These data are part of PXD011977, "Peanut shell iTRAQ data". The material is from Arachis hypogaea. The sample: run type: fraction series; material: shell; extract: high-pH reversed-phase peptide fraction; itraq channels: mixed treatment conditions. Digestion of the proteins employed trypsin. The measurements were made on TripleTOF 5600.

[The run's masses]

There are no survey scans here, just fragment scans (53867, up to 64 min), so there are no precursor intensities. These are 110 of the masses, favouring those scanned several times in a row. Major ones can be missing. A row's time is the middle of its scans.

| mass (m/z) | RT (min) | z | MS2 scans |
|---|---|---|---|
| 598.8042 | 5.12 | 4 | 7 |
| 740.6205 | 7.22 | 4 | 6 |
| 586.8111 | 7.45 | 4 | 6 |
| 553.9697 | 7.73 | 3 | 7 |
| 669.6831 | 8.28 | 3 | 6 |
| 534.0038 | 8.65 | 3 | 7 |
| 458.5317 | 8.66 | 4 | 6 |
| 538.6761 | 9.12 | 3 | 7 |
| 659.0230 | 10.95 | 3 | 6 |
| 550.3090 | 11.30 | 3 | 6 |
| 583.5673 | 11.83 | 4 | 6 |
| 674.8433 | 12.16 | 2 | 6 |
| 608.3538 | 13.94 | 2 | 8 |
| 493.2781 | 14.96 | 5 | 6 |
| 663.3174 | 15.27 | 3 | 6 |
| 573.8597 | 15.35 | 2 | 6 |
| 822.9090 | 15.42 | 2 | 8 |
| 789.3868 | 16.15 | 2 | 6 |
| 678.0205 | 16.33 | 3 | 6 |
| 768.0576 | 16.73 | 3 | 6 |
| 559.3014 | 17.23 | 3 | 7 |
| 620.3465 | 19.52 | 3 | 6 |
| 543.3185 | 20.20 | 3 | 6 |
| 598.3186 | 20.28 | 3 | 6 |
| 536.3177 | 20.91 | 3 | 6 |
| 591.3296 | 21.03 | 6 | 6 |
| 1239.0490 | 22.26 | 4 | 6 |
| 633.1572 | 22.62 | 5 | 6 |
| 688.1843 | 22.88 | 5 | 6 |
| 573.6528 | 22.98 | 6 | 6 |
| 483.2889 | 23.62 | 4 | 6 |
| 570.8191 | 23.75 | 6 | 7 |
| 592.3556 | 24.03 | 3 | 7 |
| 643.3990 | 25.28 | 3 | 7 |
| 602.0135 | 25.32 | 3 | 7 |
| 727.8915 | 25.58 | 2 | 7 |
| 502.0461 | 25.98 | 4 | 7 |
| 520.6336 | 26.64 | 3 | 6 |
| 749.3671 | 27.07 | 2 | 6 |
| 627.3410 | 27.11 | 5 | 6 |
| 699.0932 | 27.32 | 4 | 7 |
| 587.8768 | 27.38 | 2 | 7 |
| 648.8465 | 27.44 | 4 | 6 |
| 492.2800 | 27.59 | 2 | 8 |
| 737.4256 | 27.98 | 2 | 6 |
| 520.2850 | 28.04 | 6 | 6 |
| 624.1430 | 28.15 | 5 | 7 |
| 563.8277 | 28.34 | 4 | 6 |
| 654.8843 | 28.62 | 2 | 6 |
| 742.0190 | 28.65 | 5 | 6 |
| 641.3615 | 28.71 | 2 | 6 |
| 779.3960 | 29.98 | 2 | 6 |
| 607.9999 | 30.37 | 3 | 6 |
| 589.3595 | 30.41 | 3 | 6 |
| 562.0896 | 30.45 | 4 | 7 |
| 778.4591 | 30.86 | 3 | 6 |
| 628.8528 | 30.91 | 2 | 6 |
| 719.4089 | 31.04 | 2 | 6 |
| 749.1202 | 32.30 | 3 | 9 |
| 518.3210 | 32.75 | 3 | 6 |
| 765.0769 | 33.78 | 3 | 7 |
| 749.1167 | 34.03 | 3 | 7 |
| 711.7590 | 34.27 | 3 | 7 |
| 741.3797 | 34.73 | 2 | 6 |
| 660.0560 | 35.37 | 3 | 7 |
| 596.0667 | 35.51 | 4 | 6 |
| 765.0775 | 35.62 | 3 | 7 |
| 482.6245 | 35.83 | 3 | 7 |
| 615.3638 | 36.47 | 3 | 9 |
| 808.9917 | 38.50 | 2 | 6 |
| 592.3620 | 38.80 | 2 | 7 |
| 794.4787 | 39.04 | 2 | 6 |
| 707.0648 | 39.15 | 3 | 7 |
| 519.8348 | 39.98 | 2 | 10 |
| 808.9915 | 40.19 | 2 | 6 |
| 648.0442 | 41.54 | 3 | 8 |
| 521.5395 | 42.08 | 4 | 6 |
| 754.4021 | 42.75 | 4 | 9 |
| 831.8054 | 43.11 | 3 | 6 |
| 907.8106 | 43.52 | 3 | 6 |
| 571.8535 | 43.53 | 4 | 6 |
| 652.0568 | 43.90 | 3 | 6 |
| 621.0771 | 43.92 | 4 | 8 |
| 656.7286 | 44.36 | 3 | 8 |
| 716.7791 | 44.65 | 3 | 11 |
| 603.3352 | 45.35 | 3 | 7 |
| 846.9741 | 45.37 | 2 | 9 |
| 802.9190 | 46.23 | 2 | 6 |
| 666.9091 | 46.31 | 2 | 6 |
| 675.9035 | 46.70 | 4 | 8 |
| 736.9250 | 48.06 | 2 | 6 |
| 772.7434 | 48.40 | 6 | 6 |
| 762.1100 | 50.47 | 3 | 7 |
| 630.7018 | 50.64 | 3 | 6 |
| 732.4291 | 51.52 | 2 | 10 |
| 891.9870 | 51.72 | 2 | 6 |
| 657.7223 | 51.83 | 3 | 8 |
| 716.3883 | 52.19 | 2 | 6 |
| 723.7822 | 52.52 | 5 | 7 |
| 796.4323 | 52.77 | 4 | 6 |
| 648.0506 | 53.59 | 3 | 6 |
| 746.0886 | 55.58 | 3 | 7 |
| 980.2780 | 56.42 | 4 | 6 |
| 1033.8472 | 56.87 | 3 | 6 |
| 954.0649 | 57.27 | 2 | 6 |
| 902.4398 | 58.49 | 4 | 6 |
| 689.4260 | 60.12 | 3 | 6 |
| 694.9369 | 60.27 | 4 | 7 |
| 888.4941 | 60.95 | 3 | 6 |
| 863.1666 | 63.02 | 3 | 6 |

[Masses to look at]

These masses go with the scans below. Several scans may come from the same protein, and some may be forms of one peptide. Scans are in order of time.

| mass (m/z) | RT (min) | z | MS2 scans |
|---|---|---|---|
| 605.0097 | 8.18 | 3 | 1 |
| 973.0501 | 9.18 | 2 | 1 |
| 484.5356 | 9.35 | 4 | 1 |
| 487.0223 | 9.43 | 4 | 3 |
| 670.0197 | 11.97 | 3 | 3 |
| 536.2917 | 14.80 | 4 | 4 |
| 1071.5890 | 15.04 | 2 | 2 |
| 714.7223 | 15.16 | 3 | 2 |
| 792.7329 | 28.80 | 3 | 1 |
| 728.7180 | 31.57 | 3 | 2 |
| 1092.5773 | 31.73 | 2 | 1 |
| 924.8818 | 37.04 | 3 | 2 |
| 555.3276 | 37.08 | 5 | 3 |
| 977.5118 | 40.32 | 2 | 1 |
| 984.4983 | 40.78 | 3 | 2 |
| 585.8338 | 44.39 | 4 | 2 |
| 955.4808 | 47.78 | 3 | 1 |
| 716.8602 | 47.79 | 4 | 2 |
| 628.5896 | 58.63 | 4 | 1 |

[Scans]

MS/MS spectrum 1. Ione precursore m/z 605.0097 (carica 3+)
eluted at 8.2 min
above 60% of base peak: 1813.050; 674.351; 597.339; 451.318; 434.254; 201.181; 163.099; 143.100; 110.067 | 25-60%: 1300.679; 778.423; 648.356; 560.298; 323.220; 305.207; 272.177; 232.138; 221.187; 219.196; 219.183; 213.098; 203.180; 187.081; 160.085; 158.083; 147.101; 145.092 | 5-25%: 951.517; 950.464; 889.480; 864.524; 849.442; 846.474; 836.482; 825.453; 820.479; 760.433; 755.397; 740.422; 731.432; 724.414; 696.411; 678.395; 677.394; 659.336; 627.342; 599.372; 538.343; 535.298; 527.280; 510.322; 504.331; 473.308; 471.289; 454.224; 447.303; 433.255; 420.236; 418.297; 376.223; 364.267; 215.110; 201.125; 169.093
What each peak is: 451.318 y1, 760.433 b5, 724.414 y4, 418.297 b1, 889.480 b6
Candidate: [+304.2054]-IMPGGELSSGEK[+304.2054] (confidence 70%)
From: C2 and GRAM domain-containing protein (Ahy_B03g068721, A0A445AAP2), if the peptide is right

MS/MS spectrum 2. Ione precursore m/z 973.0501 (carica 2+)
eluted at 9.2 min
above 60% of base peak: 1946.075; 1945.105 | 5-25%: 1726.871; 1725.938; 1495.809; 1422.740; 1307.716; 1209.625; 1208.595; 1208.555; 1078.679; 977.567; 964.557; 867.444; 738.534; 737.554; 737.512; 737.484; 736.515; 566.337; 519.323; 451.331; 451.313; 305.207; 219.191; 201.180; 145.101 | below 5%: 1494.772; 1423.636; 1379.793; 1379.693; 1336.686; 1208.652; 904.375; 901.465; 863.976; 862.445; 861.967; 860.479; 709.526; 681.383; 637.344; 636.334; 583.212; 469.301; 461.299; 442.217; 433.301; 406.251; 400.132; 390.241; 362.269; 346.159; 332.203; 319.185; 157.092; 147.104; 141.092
What each peak is: 737.512 b1, 451.313 y1, 566.337 y2, 1208.555 y7, 867.444 y4, 1494.772 b7, 433.301 y1-H2O, 709.526 a1, 681.383 y3
Candidate: [+304.2054]-K[+304.2054]PEDWDDK[+304.2054] (confidence 95%)
From: Calreticulin (Ahy_A09g044816, A0A445BKU9)

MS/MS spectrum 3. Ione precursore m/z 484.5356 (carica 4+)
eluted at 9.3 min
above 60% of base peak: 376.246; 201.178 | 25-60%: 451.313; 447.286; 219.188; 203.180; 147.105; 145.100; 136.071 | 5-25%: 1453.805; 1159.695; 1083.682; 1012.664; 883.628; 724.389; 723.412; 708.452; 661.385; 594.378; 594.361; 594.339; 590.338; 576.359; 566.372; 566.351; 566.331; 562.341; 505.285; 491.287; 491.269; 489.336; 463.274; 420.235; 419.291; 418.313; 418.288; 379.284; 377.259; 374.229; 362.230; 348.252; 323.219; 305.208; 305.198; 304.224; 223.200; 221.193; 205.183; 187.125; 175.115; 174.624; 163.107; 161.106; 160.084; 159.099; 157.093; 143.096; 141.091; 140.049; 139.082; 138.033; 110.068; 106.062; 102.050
What each peak is: 376.246 b1, 447.286 b2, 451.313 y1, 419.291 a2, 566.351 a3, 594.361 b3, 723.412 b4, 1083.682 y4, 1012.664 y3, 883.628 y2, 348.252 a1
Candidate: [+304.2054]-AAFEEAEK[+304.2054]K[+304.2054] (confidence 99%)
From: Calreticulin (Ahy_A09g044816, A0A445BKU9)

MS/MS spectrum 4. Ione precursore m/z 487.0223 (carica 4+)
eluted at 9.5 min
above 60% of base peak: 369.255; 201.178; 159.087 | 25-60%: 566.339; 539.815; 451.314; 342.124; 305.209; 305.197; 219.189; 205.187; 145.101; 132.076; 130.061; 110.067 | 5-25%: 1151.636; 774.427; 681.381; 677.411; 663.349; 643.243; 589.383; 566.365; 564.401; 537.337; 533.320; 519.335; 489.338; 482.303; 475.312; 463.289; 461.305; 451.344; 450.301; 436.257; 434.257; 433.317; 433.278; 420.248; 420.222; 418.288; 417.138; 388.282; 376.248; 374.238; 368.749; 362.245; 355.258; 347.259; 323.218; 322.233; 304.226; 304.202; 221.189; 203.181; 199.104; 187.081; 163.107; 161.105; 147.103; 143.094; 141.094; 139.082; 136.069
What each peak is: 369.255 b1^2, 451.314 y1, 305.209 cleaved tag, 539.815 b4^2, 566.339 y2, 663.349 y3-H2O, 482.303 b3^2
Candidate: [+304.2054]-K[+304.2054]PEDWDDK[+304.2054] (confidence 99%)
From: Calreticulin (Ahy_A09g044816, A0A445BKU9)

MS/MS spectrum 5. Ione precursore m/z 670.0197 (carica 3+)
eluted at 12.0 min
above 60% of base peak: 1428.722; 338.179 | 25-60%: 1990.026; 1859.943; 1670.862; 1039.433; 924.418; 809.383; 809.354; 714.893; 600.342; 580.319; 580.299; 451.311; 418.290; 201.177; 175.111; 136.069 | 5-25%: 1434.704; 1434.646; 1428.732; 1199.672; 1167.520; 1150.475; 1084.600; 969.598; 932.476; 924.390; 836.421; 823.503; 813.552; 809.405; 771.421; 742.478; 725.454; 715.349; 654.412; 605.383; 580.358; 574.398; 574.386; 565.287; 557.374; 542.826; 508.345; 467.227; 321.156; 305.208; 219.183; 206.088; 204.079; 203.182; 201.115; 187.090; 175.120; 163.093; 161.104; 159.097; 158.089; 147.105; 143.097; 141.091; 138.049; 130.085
What each peak is: 338.179 y2, 924.418 y8, 580.299 y4, 809.383 y7, 1670.862 b13, 1039.433 y9, 600.342 b8^2, 418.290 b1, 542.826 b7^2, 321.156 y2-NH3, 1434.646 y13, 969.598 b6, 725.454 b4-NH3, 467.227 y3, 654.412 b3-NH3, 1150.475 y10-NH3, 557.374 b2-NH3, 175.120 y1, 742.478 b4, 1199.672 b8, 574.398 b2, 771.421 b12^2, 1428.732 b11
Candidate: [+304.2054]-IRPAVQDDGGDIEYR (confidence 99%)
From: NifU-like protein 4 (Ahy_B09g099534, A0A444XU50)

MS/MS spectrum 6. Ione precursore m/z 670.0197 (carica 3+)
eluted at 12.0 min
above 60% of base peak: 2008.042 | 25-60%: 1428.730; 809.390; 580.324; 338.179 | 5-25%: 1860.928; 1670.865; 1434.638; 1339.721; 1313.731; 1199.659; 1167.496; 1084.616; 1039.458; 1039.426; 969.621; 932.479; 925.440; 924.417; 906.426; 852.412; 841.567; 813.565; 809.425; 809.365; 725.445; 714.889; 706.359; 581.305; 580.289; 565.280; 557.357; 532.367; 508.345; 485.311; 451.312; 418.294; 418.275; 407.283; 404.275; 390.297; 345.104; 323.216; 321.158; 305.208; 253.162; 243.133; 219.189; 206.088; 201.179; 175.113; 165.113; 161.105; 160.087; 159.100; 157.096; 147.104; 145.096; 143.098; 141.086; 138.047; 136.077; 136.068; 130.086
The same precursor as scan 5 and at about the same time. Shared peaks include scan 5's b8, b11, b13, y2, y7, y8, y9 and y13.
What each peak is: 2008.042 prec, 338.179 y2, 1428.730 b11, 809.390 y7, 1199.659 b8, 418.294 b1, 321.158 y2-NH3, 813.565 a5, 345.104 internal DDGG, 706.359 b11-NH3^2, 1313.731 b10, 485.311 b6^2, 1167.496 y10, 1670.865 b13, 1039.426 y9, 924.417 y8, 136.077 immonium Y, 390.297 a1, 969.621 b6, 841.567 b5, 1434.638 y13
Candidate: [+304.2054]-IRPAVQDDGGDIEYR (confidence 99%)
From: NifU-like protein 4 (Ahy_B09g099534, A0A444XU50)

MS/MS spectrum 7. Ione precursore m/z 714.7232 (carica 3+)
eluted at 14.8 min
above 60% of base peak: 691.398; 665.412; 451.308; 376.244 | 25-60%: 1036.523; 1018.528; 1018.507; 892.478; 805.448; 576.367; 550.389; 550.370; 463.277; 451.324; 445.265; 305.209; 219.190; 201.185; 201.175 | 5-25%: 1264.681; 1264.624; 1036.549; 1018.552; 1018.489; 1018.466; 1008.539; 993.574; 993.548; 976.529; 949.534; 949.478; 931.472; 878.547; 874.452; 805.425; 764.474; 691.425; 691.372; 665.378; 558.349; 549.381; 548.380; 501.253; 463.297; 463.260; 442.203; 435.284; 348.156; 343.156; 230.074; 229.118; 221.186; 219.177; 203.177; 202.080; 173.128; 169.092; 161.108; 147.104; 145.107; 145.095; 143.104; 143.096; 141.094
What each peak is: 665.412 y3, 376.244 b1, 691.398 b4, 550.389 y2, 451.324 y1, 892.478 b6, 1018.507 b8-H2O, 463.277 b2, 576.367 b3, 445.265 b2-H2O, 1036.523 b8, 949.478 b7, 805.425 b5, 874.452 b6-H2O, 1264.624 b10, 993.548 y6, 229.118 internal ID, 558.349 b3-H2O, 976.529 y6-NH3, 764.474 y4, 931.472 b7-H2O, 435.284 a2, 548.380 a3, 202.080 internal NS
Candidate: [+304.2054]-ASIDNSGSIDNVDVK[+304.2054] (confidence 99%)
From: Oxysterol-binding protein (Ahy_B03g068376, A0A445A9I3)

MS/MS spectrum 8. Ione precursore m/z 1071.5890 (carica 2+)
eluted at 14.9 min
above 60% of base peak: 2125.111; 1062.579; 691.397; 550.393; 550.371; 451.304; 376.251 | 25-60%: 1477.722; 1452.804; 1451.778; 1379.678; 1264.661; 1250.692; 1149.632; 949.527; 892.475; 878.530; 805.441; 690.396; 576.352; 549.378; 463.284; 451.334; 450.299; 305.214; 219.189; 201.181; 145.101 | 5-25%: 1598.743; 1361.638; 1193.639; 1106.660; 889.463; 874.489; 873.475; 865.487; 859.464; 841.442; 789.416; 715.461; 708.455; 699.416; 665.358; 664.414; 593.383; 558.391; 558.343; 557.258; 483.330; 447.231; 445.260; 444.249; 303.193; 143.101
Same neutral mass as scan 7, at another charge and at about the same time. The peaks in common include scan 7's b1, b2, b4, b5, b6 and y2.
What each peak is: 376.251 b1, 1062.579 prec-H2O^2, 550.393 y2, 691.397 b4, 463.284 b2, 1451.778 y11, 1264.661 b10, 878.530 y5, 805.441 b5, 1149.632 b9, 1250.692 y9, 892.475 b6, 305.214 cleaved tag, 1106.660 y7, 1361.638 b11-NH3
Candidate: [+304.2054]-ASIDNSGSIDNVDVK[+304.2054] (confidence 99%)
From: Oxysterol-binding protein (Ahy_B03g068376, A0A445A9I3)

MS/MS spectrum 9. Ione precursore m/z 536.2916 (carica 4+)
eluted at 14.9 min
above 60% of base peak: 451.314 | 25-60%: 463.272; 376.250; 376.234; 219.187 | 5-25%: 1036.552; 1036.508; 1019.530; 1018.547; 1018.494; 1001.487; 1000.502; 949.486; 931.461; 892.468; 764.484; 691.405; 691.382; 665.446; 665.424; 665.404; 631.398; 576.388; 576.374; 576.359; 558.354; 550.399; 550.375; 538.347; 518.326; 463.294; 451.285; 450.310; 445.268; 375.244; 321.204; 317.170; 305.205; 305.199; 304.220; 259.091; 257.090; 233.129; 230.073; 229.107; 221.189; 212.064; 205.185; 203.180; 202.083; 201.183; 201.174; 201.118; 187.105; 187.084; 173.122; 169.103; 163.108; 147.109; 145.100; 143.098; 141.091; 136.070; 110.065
Same neutral mass as scan 7, in a different charge state and at about the same time. Shared peaks include scan 7's b4, b6, b7, b8, y1, y2, y3 and y4.
What each peak is: 451.314 y1, 376.250 b1, 463.272 b2, 445.268 b2-H2O, 665.404 y3, 550.375 y2, 691.382 b4, 892.468 b6, 558.354 b3-H2O, 1018.494 b8-H2O, 764.484 y4, 576.359 b3, 1036.508 b8, 949.486 b7, 931.461 b7-H2O
Candidate: [+304.2054]-ASIDNSGSIDNVDVK[+304.2054] (confidence 99%)
From: Oxysterol-binding protein (Ahy_B03g068376, A0A445A9I3)

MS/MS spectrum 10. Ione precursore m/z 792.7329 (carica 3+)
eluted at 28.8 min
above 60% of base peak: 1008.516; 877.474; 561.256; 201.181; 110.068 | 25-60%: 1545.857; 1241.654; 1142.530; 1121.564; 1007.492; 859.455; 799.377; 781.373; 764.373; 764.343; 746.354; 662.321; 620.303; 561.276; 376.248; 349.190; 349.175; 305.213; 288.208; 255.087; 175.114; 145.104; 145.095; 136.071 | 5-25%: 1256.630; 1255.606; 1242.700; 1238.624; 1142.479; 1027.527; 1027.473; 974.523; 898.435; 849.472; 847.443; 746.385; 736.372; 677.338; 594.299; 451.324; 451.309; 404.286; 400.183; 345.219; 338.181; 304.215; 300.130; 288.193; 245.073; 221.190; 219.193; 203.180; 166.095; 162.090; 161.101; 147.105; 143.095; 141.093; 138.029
What each peak is: 877.474 b6, 561.256 y5, 1008.516 b7, 746.354 b5-H2O, 764.373 b5, 662.321 y6, 1142.530 y10, 799.377 y7, 859.455 b6-H2O, 376.248 b1, 305.213 cleaved tag, 1121.564 b8, 781.373 y7-H2O, 898.435 y8, 677.338 b4, 736.372 a5, 1027.473 y9, 400.183 y7^2, 1255.606 y11, 338.181 internal VHT
Candidate: [+304.2054]-AEDGSIMLIDEVHTPDSSR (confidence 99%)
From: Phosphoribosylaminoimidazole-succinocarboxamide synthase, chloroplastic (Ahy_B01g055939, A0A445AXK9)

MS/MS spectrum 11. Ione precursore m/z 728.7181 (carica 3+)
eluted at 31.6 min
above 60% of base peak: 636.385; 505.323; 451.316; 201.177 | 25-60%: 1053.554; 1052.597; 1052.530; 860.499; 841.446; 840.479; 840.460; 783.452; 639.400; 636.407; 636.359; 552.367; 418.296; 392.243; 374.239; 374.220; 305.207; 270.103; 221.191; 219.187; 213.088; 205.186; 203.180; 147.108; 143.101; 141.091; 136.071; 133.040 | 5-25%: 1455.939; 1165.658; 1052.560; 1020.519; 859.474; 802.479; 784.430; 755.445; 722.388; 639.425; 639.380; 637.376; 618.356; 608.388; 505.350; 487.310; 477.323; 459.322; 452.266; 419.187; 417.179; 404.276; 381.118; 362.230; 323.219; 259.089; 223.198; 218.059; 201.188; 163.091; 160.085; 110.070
What each peak is: 451.316 y1, 505.323 b2, 392.243 b1, 840.460 b5, 783.452 b4, 639.400 y3, 552.367 y2, 1052.530 b7, 636.359 b3, 859.474 y5, 487.310 b2-H2O, 381.118 internal C[+57.0215]GY, 477.323 a2, 618.356 b3-H2O
Candidate: [+304.2054]-SIMFGPDIC[+57.0215]GYSTK[+304.2054] (confidence 99%)
From: Calreticulin (Ahy_A09g044816, A0A445BKU9)

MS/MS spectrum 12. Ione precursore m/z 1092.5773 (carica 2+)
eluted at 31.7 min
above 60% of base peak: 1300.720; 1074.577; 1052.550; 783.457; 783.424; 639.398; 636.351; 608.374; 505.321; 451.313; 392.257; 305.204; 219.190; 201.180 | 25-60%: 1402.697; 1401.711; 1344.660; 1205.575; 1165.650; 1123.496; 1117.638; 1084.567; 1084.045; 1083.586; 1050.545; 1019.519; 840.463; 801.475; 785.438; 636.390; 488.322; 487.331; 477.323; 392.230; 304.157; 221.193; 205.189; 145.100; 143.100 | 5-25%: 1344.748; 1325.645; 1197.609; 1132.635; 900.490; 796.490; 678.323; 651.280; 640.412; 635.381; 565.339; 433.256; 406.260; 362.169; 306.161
The same neutral mass as scan 11, at another charge and at about the same time. The peaks in common include scan 11's b2, b5, b7, y1 and y3.
What each peak is: 783.424 b4, 451.313 y1, 1052.550 b7, 639.398 y3, 505.321 b2, 608.374 a3, 1019.519 y6, 1344.660 y9, 1084.045 prec-NH3^2, 840.463 b5, 1401.711 y10, 785.438 y4-NH3, 1325.645 b9
Candidate: [+304.2054]-SIMFGPDIC[+57.0215]GYSTK[+304.2054] (confidence 99%)
From: Calreticulin (Ahy_A09g044816, A0A445BKU9)

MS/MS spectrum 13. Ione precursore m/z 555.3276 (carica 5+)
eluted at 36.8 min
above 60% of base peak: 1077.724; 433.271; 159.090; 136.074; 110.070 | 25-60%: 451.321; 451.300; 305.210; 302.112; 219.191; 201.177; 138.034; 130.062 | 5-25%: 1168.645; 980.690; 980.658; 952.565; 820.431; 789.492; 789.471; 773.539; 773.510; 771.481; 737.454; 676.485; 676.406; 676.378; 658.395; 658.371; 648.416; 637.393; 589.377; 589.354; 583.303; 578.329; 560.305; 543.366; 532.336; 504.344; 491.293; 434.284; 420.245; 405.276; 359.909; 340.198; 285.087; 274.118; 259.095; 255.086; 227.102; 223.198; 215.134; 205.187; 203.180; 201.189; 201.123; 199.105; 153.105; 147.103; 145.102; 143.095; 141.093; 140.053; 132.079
What each peak is: 433.271 b1, 1077.724 y4, 159.090 immonium W, 136.074 immonium Y, 451.321 y1, 305.210 cleaved tag, 532.336 b2, 658.371 b4-H2O, 676.406 b4, 359.909 y4^3, 434.284 y1-NH3, 980.658 y3, 405.276 a1, 789.471 b5, 771.481 b5-H2O, 504.344 a2, 589.354 b3
Candidate: [+304.2054]-QVGSLYTDWDLLPPK[+304.2054]K[+304.2054] (confidence 99%)
From: Calreticulin (Ahy_A09g044816, A0A445BKU9)

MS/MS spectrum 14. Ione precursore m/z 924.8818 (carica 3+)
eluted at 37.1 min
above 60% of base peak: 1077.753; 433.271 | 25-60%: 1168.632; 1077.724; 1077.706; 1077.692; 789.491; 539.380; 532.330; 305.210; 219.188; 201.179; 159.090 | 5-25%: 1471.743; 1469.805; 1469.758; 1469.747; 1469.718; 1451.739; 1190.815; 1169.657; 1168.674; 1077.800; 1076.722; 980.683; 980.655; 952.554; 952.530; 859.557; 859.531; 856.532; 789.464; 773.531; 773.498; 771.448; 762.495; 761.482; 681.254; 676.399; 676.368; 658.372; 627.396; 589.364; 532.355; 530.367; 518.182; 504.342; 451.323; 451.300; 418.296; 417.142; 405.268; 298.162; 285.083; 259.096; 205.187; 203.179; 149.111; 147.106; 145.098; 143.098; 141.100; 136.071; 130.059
The same neutral mass as scan 13, in a different charge state and at about the same time. Recurring here: scan 13's b1, b2, b3, b4, b5, y1 and y4.
What each peak is: 433.271 b1, 532.330 b2, 1168.632 b8, 159.090 immonium W, 1077.724 y4, 451.323 y1, 789.464 b5, 980.683 y3, 952.530 b6, 676.399 b4, 1469.718 b10, 658.372 b4-H2O, 1190.815 y5, 589.364 b3, 504.342 a2, 417.142 internal DWD, 1451.739 b10-H2O, 761.482 a5
Candidate: [+304.2054]-QVGSLYTDWDLLPPK[+304.2054]K[+304.2054] (confidence 99%)
From: Calreticulin (Ahy_A09g044816, A0A445BKU9)

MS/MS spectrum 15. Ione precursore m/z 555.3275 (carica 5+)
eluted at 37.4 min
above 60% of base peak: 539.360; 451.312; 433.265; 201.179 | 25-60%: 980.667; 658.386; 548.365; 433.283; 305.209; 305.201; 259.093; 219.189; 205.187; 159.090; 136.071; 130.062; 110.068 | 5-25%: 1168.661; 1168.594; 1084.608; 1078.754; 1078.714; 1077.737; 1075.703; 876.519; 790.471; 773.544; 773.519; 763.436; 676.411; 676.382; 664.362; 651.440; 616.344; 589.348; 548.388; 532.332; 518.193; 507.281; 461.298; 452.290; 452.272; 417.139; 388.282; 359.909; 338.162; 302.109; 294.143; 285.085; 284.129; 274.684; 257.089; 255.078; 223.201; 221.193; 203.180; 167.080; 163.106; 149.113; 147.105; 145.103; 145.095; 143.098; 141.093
The same precursor as scan 13. Shared peaks include scan 13's b1, b2, b3, y1, y3 and y4^3.
What each peak is: 433.265 b1, 539.360 y4^2, 451.312 y1, 136.071 immonium Y, 305.209 cleaved tag, 159.090 immonium W, 980.667 y3, 532.332 b2, 676.382 b4, 589.348 b3, 359.909 y4^3, 1168.594 b8
Candidate: [+304.2054]-QVGSLYTDWDLLPPK[+304.2054]K[+304.2054] (confidence 90%)
From: Calreticulin (Ahy_A09g044816, A0A445BKU9)

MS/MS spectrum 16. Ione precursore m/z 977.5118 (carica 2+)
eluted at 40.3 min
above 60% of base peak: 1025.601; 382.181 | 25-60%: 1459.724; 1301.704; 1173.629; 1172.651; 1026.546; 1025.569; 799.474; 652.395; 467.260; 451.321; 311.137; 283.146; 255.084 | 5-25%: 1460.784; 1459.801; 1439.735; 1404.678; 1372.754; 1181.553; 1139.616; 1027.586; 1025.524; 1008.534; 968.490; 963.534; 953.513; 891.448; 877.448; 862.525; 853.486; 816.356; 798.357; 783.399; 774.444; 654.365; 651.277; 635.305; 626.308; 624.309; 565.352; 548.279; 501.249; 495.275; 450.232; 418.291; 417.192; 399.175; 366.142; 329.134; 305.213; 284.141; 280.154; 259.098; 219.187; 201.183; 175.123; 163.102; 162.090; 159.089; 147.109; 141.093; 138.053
What each peak is: 382.181 b3, 1025.569 y6, 451.321 y1, 311.137 b2, 283.146 a2, 1459.724 y10, 799.474 y4, 652.395 y3, 305.213 cleaved tag, 968.490 prec-H2O^2, 565.352 y2, 1008.534 y6-NH3
Candidate: FYAISAEFPEFSNK[+304.2054] (confidence 99%)
From: Calreticulin (Ahy_A09g044816, A0A445BKU9)

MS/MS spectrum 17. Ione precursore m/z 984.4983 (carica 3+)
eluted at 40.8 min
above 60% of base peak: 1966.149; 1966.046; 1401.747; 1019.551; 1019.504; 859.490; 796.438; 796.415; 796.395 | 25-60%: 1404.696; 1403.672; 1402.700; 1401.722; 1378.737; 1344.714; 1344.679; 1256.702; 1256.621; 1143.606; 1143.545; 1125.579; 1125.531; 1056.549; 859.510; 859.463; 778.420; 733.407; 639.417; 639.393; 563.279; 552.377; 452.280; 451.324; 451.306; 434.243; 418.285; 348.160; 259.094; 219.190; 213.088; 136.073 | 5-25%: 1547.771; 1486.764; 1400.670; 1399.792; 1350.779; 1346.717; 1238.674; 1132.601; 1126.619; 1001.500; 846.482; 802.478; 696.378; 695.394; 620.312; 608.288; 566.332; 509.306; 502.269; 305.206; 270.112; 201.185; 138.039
Compared with scan 12, this peptide measures about 767.33 Da heavier. Shared peaks include scan 12's y1, y3, y6, y9 and y10.
What each peak is: 1019.504 y6, 859.490 y5, 796.415 b5, 1125.531 b8-H2O, 1344.679 y9, 1056.549 b7, 639.393 y3, 452.280 b1, 1401.722 y10, 451.324 y1, 348.160 internal SIM[+15.9949], 136.073 immonium Y, 1403.672 b10, 1143.545 b8, 509.306 b2, 1132.601 y7, 566.332 b3, 1001.500 y6-H2O, 1486.764 b11-CH4SO
Candidate: [+304.2054]-FGGETPYSIM[+15.9949]FGPDIC[+57.0215]GYSTK[+304.2054] (confidence 99%)
From: Calreticulin (Ahy_A09g044816, A0A445BKU9)

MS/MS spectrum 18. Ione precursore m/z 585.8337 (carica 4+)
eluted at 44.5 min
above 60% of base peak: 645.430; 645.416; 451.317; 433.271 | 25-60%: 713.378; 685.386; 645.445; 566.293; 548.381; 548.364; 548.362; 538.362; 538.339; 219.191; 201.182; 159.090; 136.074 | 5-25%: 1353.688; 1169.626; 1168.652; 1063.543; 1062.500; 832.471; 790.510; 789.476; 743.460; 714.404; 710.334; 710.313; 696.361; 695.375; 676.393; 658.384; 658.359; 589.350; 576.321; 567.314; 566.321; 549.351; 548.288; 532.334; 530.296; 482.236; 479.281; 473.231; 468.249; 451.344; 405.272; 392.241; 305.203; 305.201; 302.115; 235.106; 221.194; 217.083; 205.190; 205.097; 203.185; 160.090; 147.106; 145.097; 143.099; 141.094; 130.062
Against scan 15, this peptide measures about 432.30 Da lighter. Recurring here: scan 15's b1, b2, b3, b4 and y1. Shifted by that mass: scan 15's y3 to 548.364 (y2 here).
What each peak is: 451.317 y1, 433.271 b1, 645.430 y3, 136.074 immonium Y, 548.364 y2, 159.090 immonium W, 658.384 b4-H2O, 789.476 b5, 676.393 b4, 532.334 b2, 589.350 b3, 405.272 a1
Candidate: [+304.2054]-QVGSLYTDWDLLPPK[+304.2054] (confidence 99%)
From: Calreticulin (Ahy_A09g044816, A0A445BKU9)

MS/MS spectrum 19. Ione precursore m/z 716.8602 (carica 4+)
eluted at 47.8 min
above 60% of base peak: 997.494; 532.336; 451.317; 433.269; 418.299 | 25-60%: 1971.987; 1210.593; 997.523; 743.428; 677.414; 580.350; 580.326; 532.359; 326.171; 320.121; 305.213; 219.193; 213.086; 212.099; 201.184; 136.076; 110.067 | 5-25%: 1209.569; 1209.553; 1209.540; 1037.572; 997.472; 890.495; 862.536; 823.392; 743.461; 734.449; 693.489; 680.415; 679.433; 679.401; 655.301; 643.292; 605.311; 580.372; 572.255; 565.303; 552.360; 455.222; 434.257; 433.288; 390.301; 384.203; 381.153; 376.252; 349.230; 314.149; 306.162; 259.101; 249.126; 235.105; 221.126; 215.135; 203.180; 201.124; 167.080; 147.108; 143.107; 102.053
What each peak is: 418.299 b1, 532.336 b2, 997.494 y9, 743.428 b4, 320.121 internal DFG, 305.213 cleaved tag, 890.495 b5, 1209.569 y11, 572.255 y4, 1037.572 b6, 102.053 immonium E, 306.162 y2, 390.301 a1, 643.292 y5
Candidate: [+304.2054]-INPNFFVDFGAEPDGPSLAHEMR (confidence 90%)
From: Selenium-binding protein (Ahy_B03g068764, A0A445AAR7)

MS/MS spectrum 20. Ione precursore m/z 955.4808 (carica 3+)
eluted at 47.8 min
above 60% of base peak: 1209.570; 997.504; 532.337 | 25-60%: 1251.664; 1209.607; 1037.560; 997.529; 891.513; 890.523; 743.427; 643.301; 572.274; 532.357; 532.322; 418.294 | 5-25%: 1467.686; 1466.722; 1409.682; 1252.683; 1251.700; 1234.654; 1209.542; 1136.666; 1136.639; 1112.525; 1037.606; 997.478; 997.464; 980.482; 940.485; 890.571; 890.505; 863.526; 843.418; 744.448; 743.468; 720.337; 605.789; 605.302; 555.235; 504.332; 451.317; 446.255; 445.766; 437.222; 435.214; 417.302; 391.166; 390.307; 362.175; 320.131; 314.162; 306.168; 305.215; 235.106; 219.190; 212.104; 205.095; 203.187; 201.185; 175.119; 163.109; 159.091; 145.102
Same neutral mass as scan 19, at another charge and at about the same time. Recurring here: that scan's b1, b2, b4, b5, b6, y5, y9 and y11.
What each peak is: 1209.570 y11, 532.337 b2, 418.294 b1, 643.301 y5, 1251.664 b8, 743.427 b4, 1037.560 b6, 1112.525 y10, 843.418 y7, 940.485 y8, 555.235 y4-NH3, 890.505 b5, 997.478 y9, 390.307 a1, 720.337 internal PNFFVD, 175.119 y1, 1136.639 b7, 1234.654 b8-NH3
Candidate: [+304.2054]-INPNFFVDFGAEPDGPSLAHEMR (confidence 99%)
From: Selenium-binding protein (Ahy_B03g068764, A0A445AAR7)

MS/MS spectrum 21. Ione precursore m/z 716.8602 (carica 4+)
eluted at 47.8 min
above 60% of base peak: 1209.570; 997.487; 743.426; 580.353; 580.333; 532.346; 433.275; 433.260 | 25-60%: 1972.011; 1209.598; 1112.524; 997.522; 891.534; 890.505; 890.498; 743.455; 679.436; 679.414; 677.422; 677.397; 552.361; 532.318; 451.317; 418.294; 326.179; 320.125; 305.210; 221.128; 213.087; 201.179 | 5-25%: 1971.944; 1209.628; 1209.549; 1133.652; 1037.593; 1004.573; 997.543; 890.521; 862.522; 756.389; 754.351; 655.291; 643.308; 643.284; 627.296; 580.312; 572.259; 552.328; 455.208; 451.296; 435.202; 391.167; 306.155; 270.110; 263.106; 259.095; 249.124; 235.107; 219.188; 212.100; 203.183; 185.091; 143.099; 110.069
Same precursor as scan 19 and at about the same time. Shared peaks include scan 19's b2, b4, b5, y2, y4, y5, y9 and y11.
What each peak is: 532.346 b2, 743.426 b4, 997.487 y9, 1209.570 y11, 418.294 b1, 890.505 b5, 305.210 cleaved tag, 320.125 internal DFG, 1112.524 y10, 306.155 y2, 572.259 y4, 110.069 immonium H, 435.202 y3, 643.308 y5, 756.389 y6, 270.110 internal PDG
Candidate: [+304.2054]-INPNFFVDFGAEPDGPSLAHEMR (confidence 99%)
From: Selenium-binding protein (Ahy_B03g068764, A0A445AAR7)

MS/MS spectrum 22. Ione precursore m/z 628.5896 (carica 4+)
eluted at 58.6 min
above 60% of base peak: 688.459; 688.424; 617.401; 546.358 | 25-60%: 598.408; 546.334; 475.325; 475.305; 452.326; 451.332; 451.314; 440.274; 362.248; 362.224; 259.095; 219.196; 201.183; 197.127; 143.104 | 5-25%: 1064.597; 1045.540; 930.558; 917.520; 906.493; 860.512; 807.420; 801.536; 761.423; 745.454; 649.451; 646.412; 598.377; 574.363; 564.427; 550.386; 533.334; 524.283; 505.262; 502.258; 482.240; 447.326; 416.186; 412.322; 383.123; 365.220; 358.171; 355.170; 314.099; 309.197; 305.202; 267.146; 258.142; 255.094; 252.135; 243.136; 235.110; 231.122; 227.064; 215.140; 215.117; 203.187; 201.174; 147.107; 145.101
What each peak is: 617.401 b4, 546.358 b3, 688.424 b5, 451.314 y1, 475.325 b2, 930.558 b7, 447.326 a2, 598.377 y2, 917.520 y5, 524.283 y6-NH3^2, 745.454 y3
Candidate: [+304.2054]-GIAAAIEDSSIDFGDFFK[+304.2054] (confidence 99%)
From: CpSecY (Ahy_B03g066378, A0A445A3X9)

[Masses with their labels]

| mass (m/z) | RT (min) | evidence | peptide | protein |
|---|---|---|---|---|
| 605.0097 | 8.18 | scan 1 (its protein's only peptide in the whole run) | [+304.2054]-IMPGGELSSGEK[+304.2054] (uncertain) | C2 and GRAM domain-containing protein (A0A445AAP2), if the peptide is right (rests on one peptide) |
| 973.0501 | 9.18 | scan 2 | [+304.2054]-K[+304.2054]PEDWDDK[+304.2054] | Calreticulin (A0A445BKU9) |
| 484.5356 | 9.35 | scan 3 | [+304.2054]-AAFEEAEK[+304.2054]K[+304.2054] | Calreticulin (A0A445BKU9) |
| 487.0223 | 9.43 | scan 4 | [+304.2054]-K[+304.2054]PEDWDDK[+304.2054] | Calreticulin (A0A445BKU9) |
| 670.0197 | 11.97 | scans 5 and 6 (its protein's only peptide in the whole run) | [+304.2054]-IRPAVQDDGGDIEYR | NifU-like protein 4 (A0A444XU50) (rests on one peptide) |
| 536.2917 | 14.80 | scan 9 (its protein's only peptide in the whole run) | [+304.2054]-ASIDNSGSIDNVDVK[+304.2054] | Oxysterol-binding protein (A0A445A9I3) (rests on one peptide) |
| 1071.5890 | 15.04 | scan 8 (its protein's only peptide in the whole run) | [+304.2054]-ASIDNSGSIDNVDVK[+304.2054] | Oxysterol-binding protein (A0A445A9I3) (rests on one peptide) |
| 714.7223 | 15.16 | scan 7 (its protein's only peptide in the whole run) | [+304.2054]-ASIDNSGSIDNVDVK[+304.2054] | Oxysterol-binding protein (A0A445A9I3) (rests on one peptide) |
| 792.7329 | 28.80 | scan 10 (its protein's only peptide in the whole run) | [+304.2054]-AEDGSIMLIDEVHTPDSSR | Phosphoribosylaminoimidazole-succinocarboxamide synthase, chloroplastic (A0A445AXK9) (rests on one peptide) |
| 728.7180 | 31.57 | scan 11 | [+304.2054]-SIMFGPDIC[+57.0215]GYSTK[+304.2054] | Calreticulin (A0A445BKU9) |
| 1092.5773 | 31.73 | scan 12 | [+304.2054]-SIMFGPDIC[+57.0215]GYSTK[+304.2054] | Calreticulin (A0A445BKU9) |
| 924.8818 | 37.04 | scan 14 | [+304.2054]-QVGSLYTDWDLLPPK[+304.2054]K[+304.2054] | Calreticulin (A0A445BKU9) |
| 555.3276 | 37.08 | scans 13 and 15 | [+304.2054]-QVGSLYTDWDLLPPK[+304.2054]K[+304.2054] | Calreticulin (A0A445BKU9) |
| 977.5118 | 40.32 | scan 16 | FYAISAEFPEFSNK[+304.2054] | Calreticulin (A0A445BKU9) |
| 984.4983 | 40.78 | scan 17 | [+304.2054]-FGGETPYSIM[+15.9949]FGPDIC[+57.0215]GYSTK[+304.2054] | Calreticulin (A0A445BKU9) |
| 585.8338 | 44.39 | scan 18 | [+304.2054]-QVGSLYTDWDLLPPK[+304.2054] | Calreticulin (A0A445BKU9) |
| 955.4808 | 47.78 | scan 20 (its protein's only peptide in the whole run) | [+304.2054]-INPNFFVDFGAEPDGPSLAHEMR | Selenium-binding protein (A0A445AAR7) (rests on one peptide) |
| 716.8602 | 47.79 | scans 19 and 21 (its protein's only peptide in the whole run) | [+304.2054]-INPNFFVDFGAEPDGPSLAHEMR | Selenium-binding protein (A0A445AAR7) (rests on one peptide) |
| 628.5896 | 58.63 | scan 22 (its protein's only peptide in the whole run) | [+304.2054]-GIAAAIEDSSIDFGDFFK[+304.2054] | CpSecY (A0A445A3X9) (rests on one peptide) |

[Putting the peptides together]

- Scans 2, 3, 4, 11, 12, 13, 14, 15, 16, 17 and 18: 7 peptides of Calreticulin (Ahy_A09g044816, A0A445BKU9). These scans cover residues 79-92, 127-147, 197-212, 220-227 and 362-370 of its 417 residues.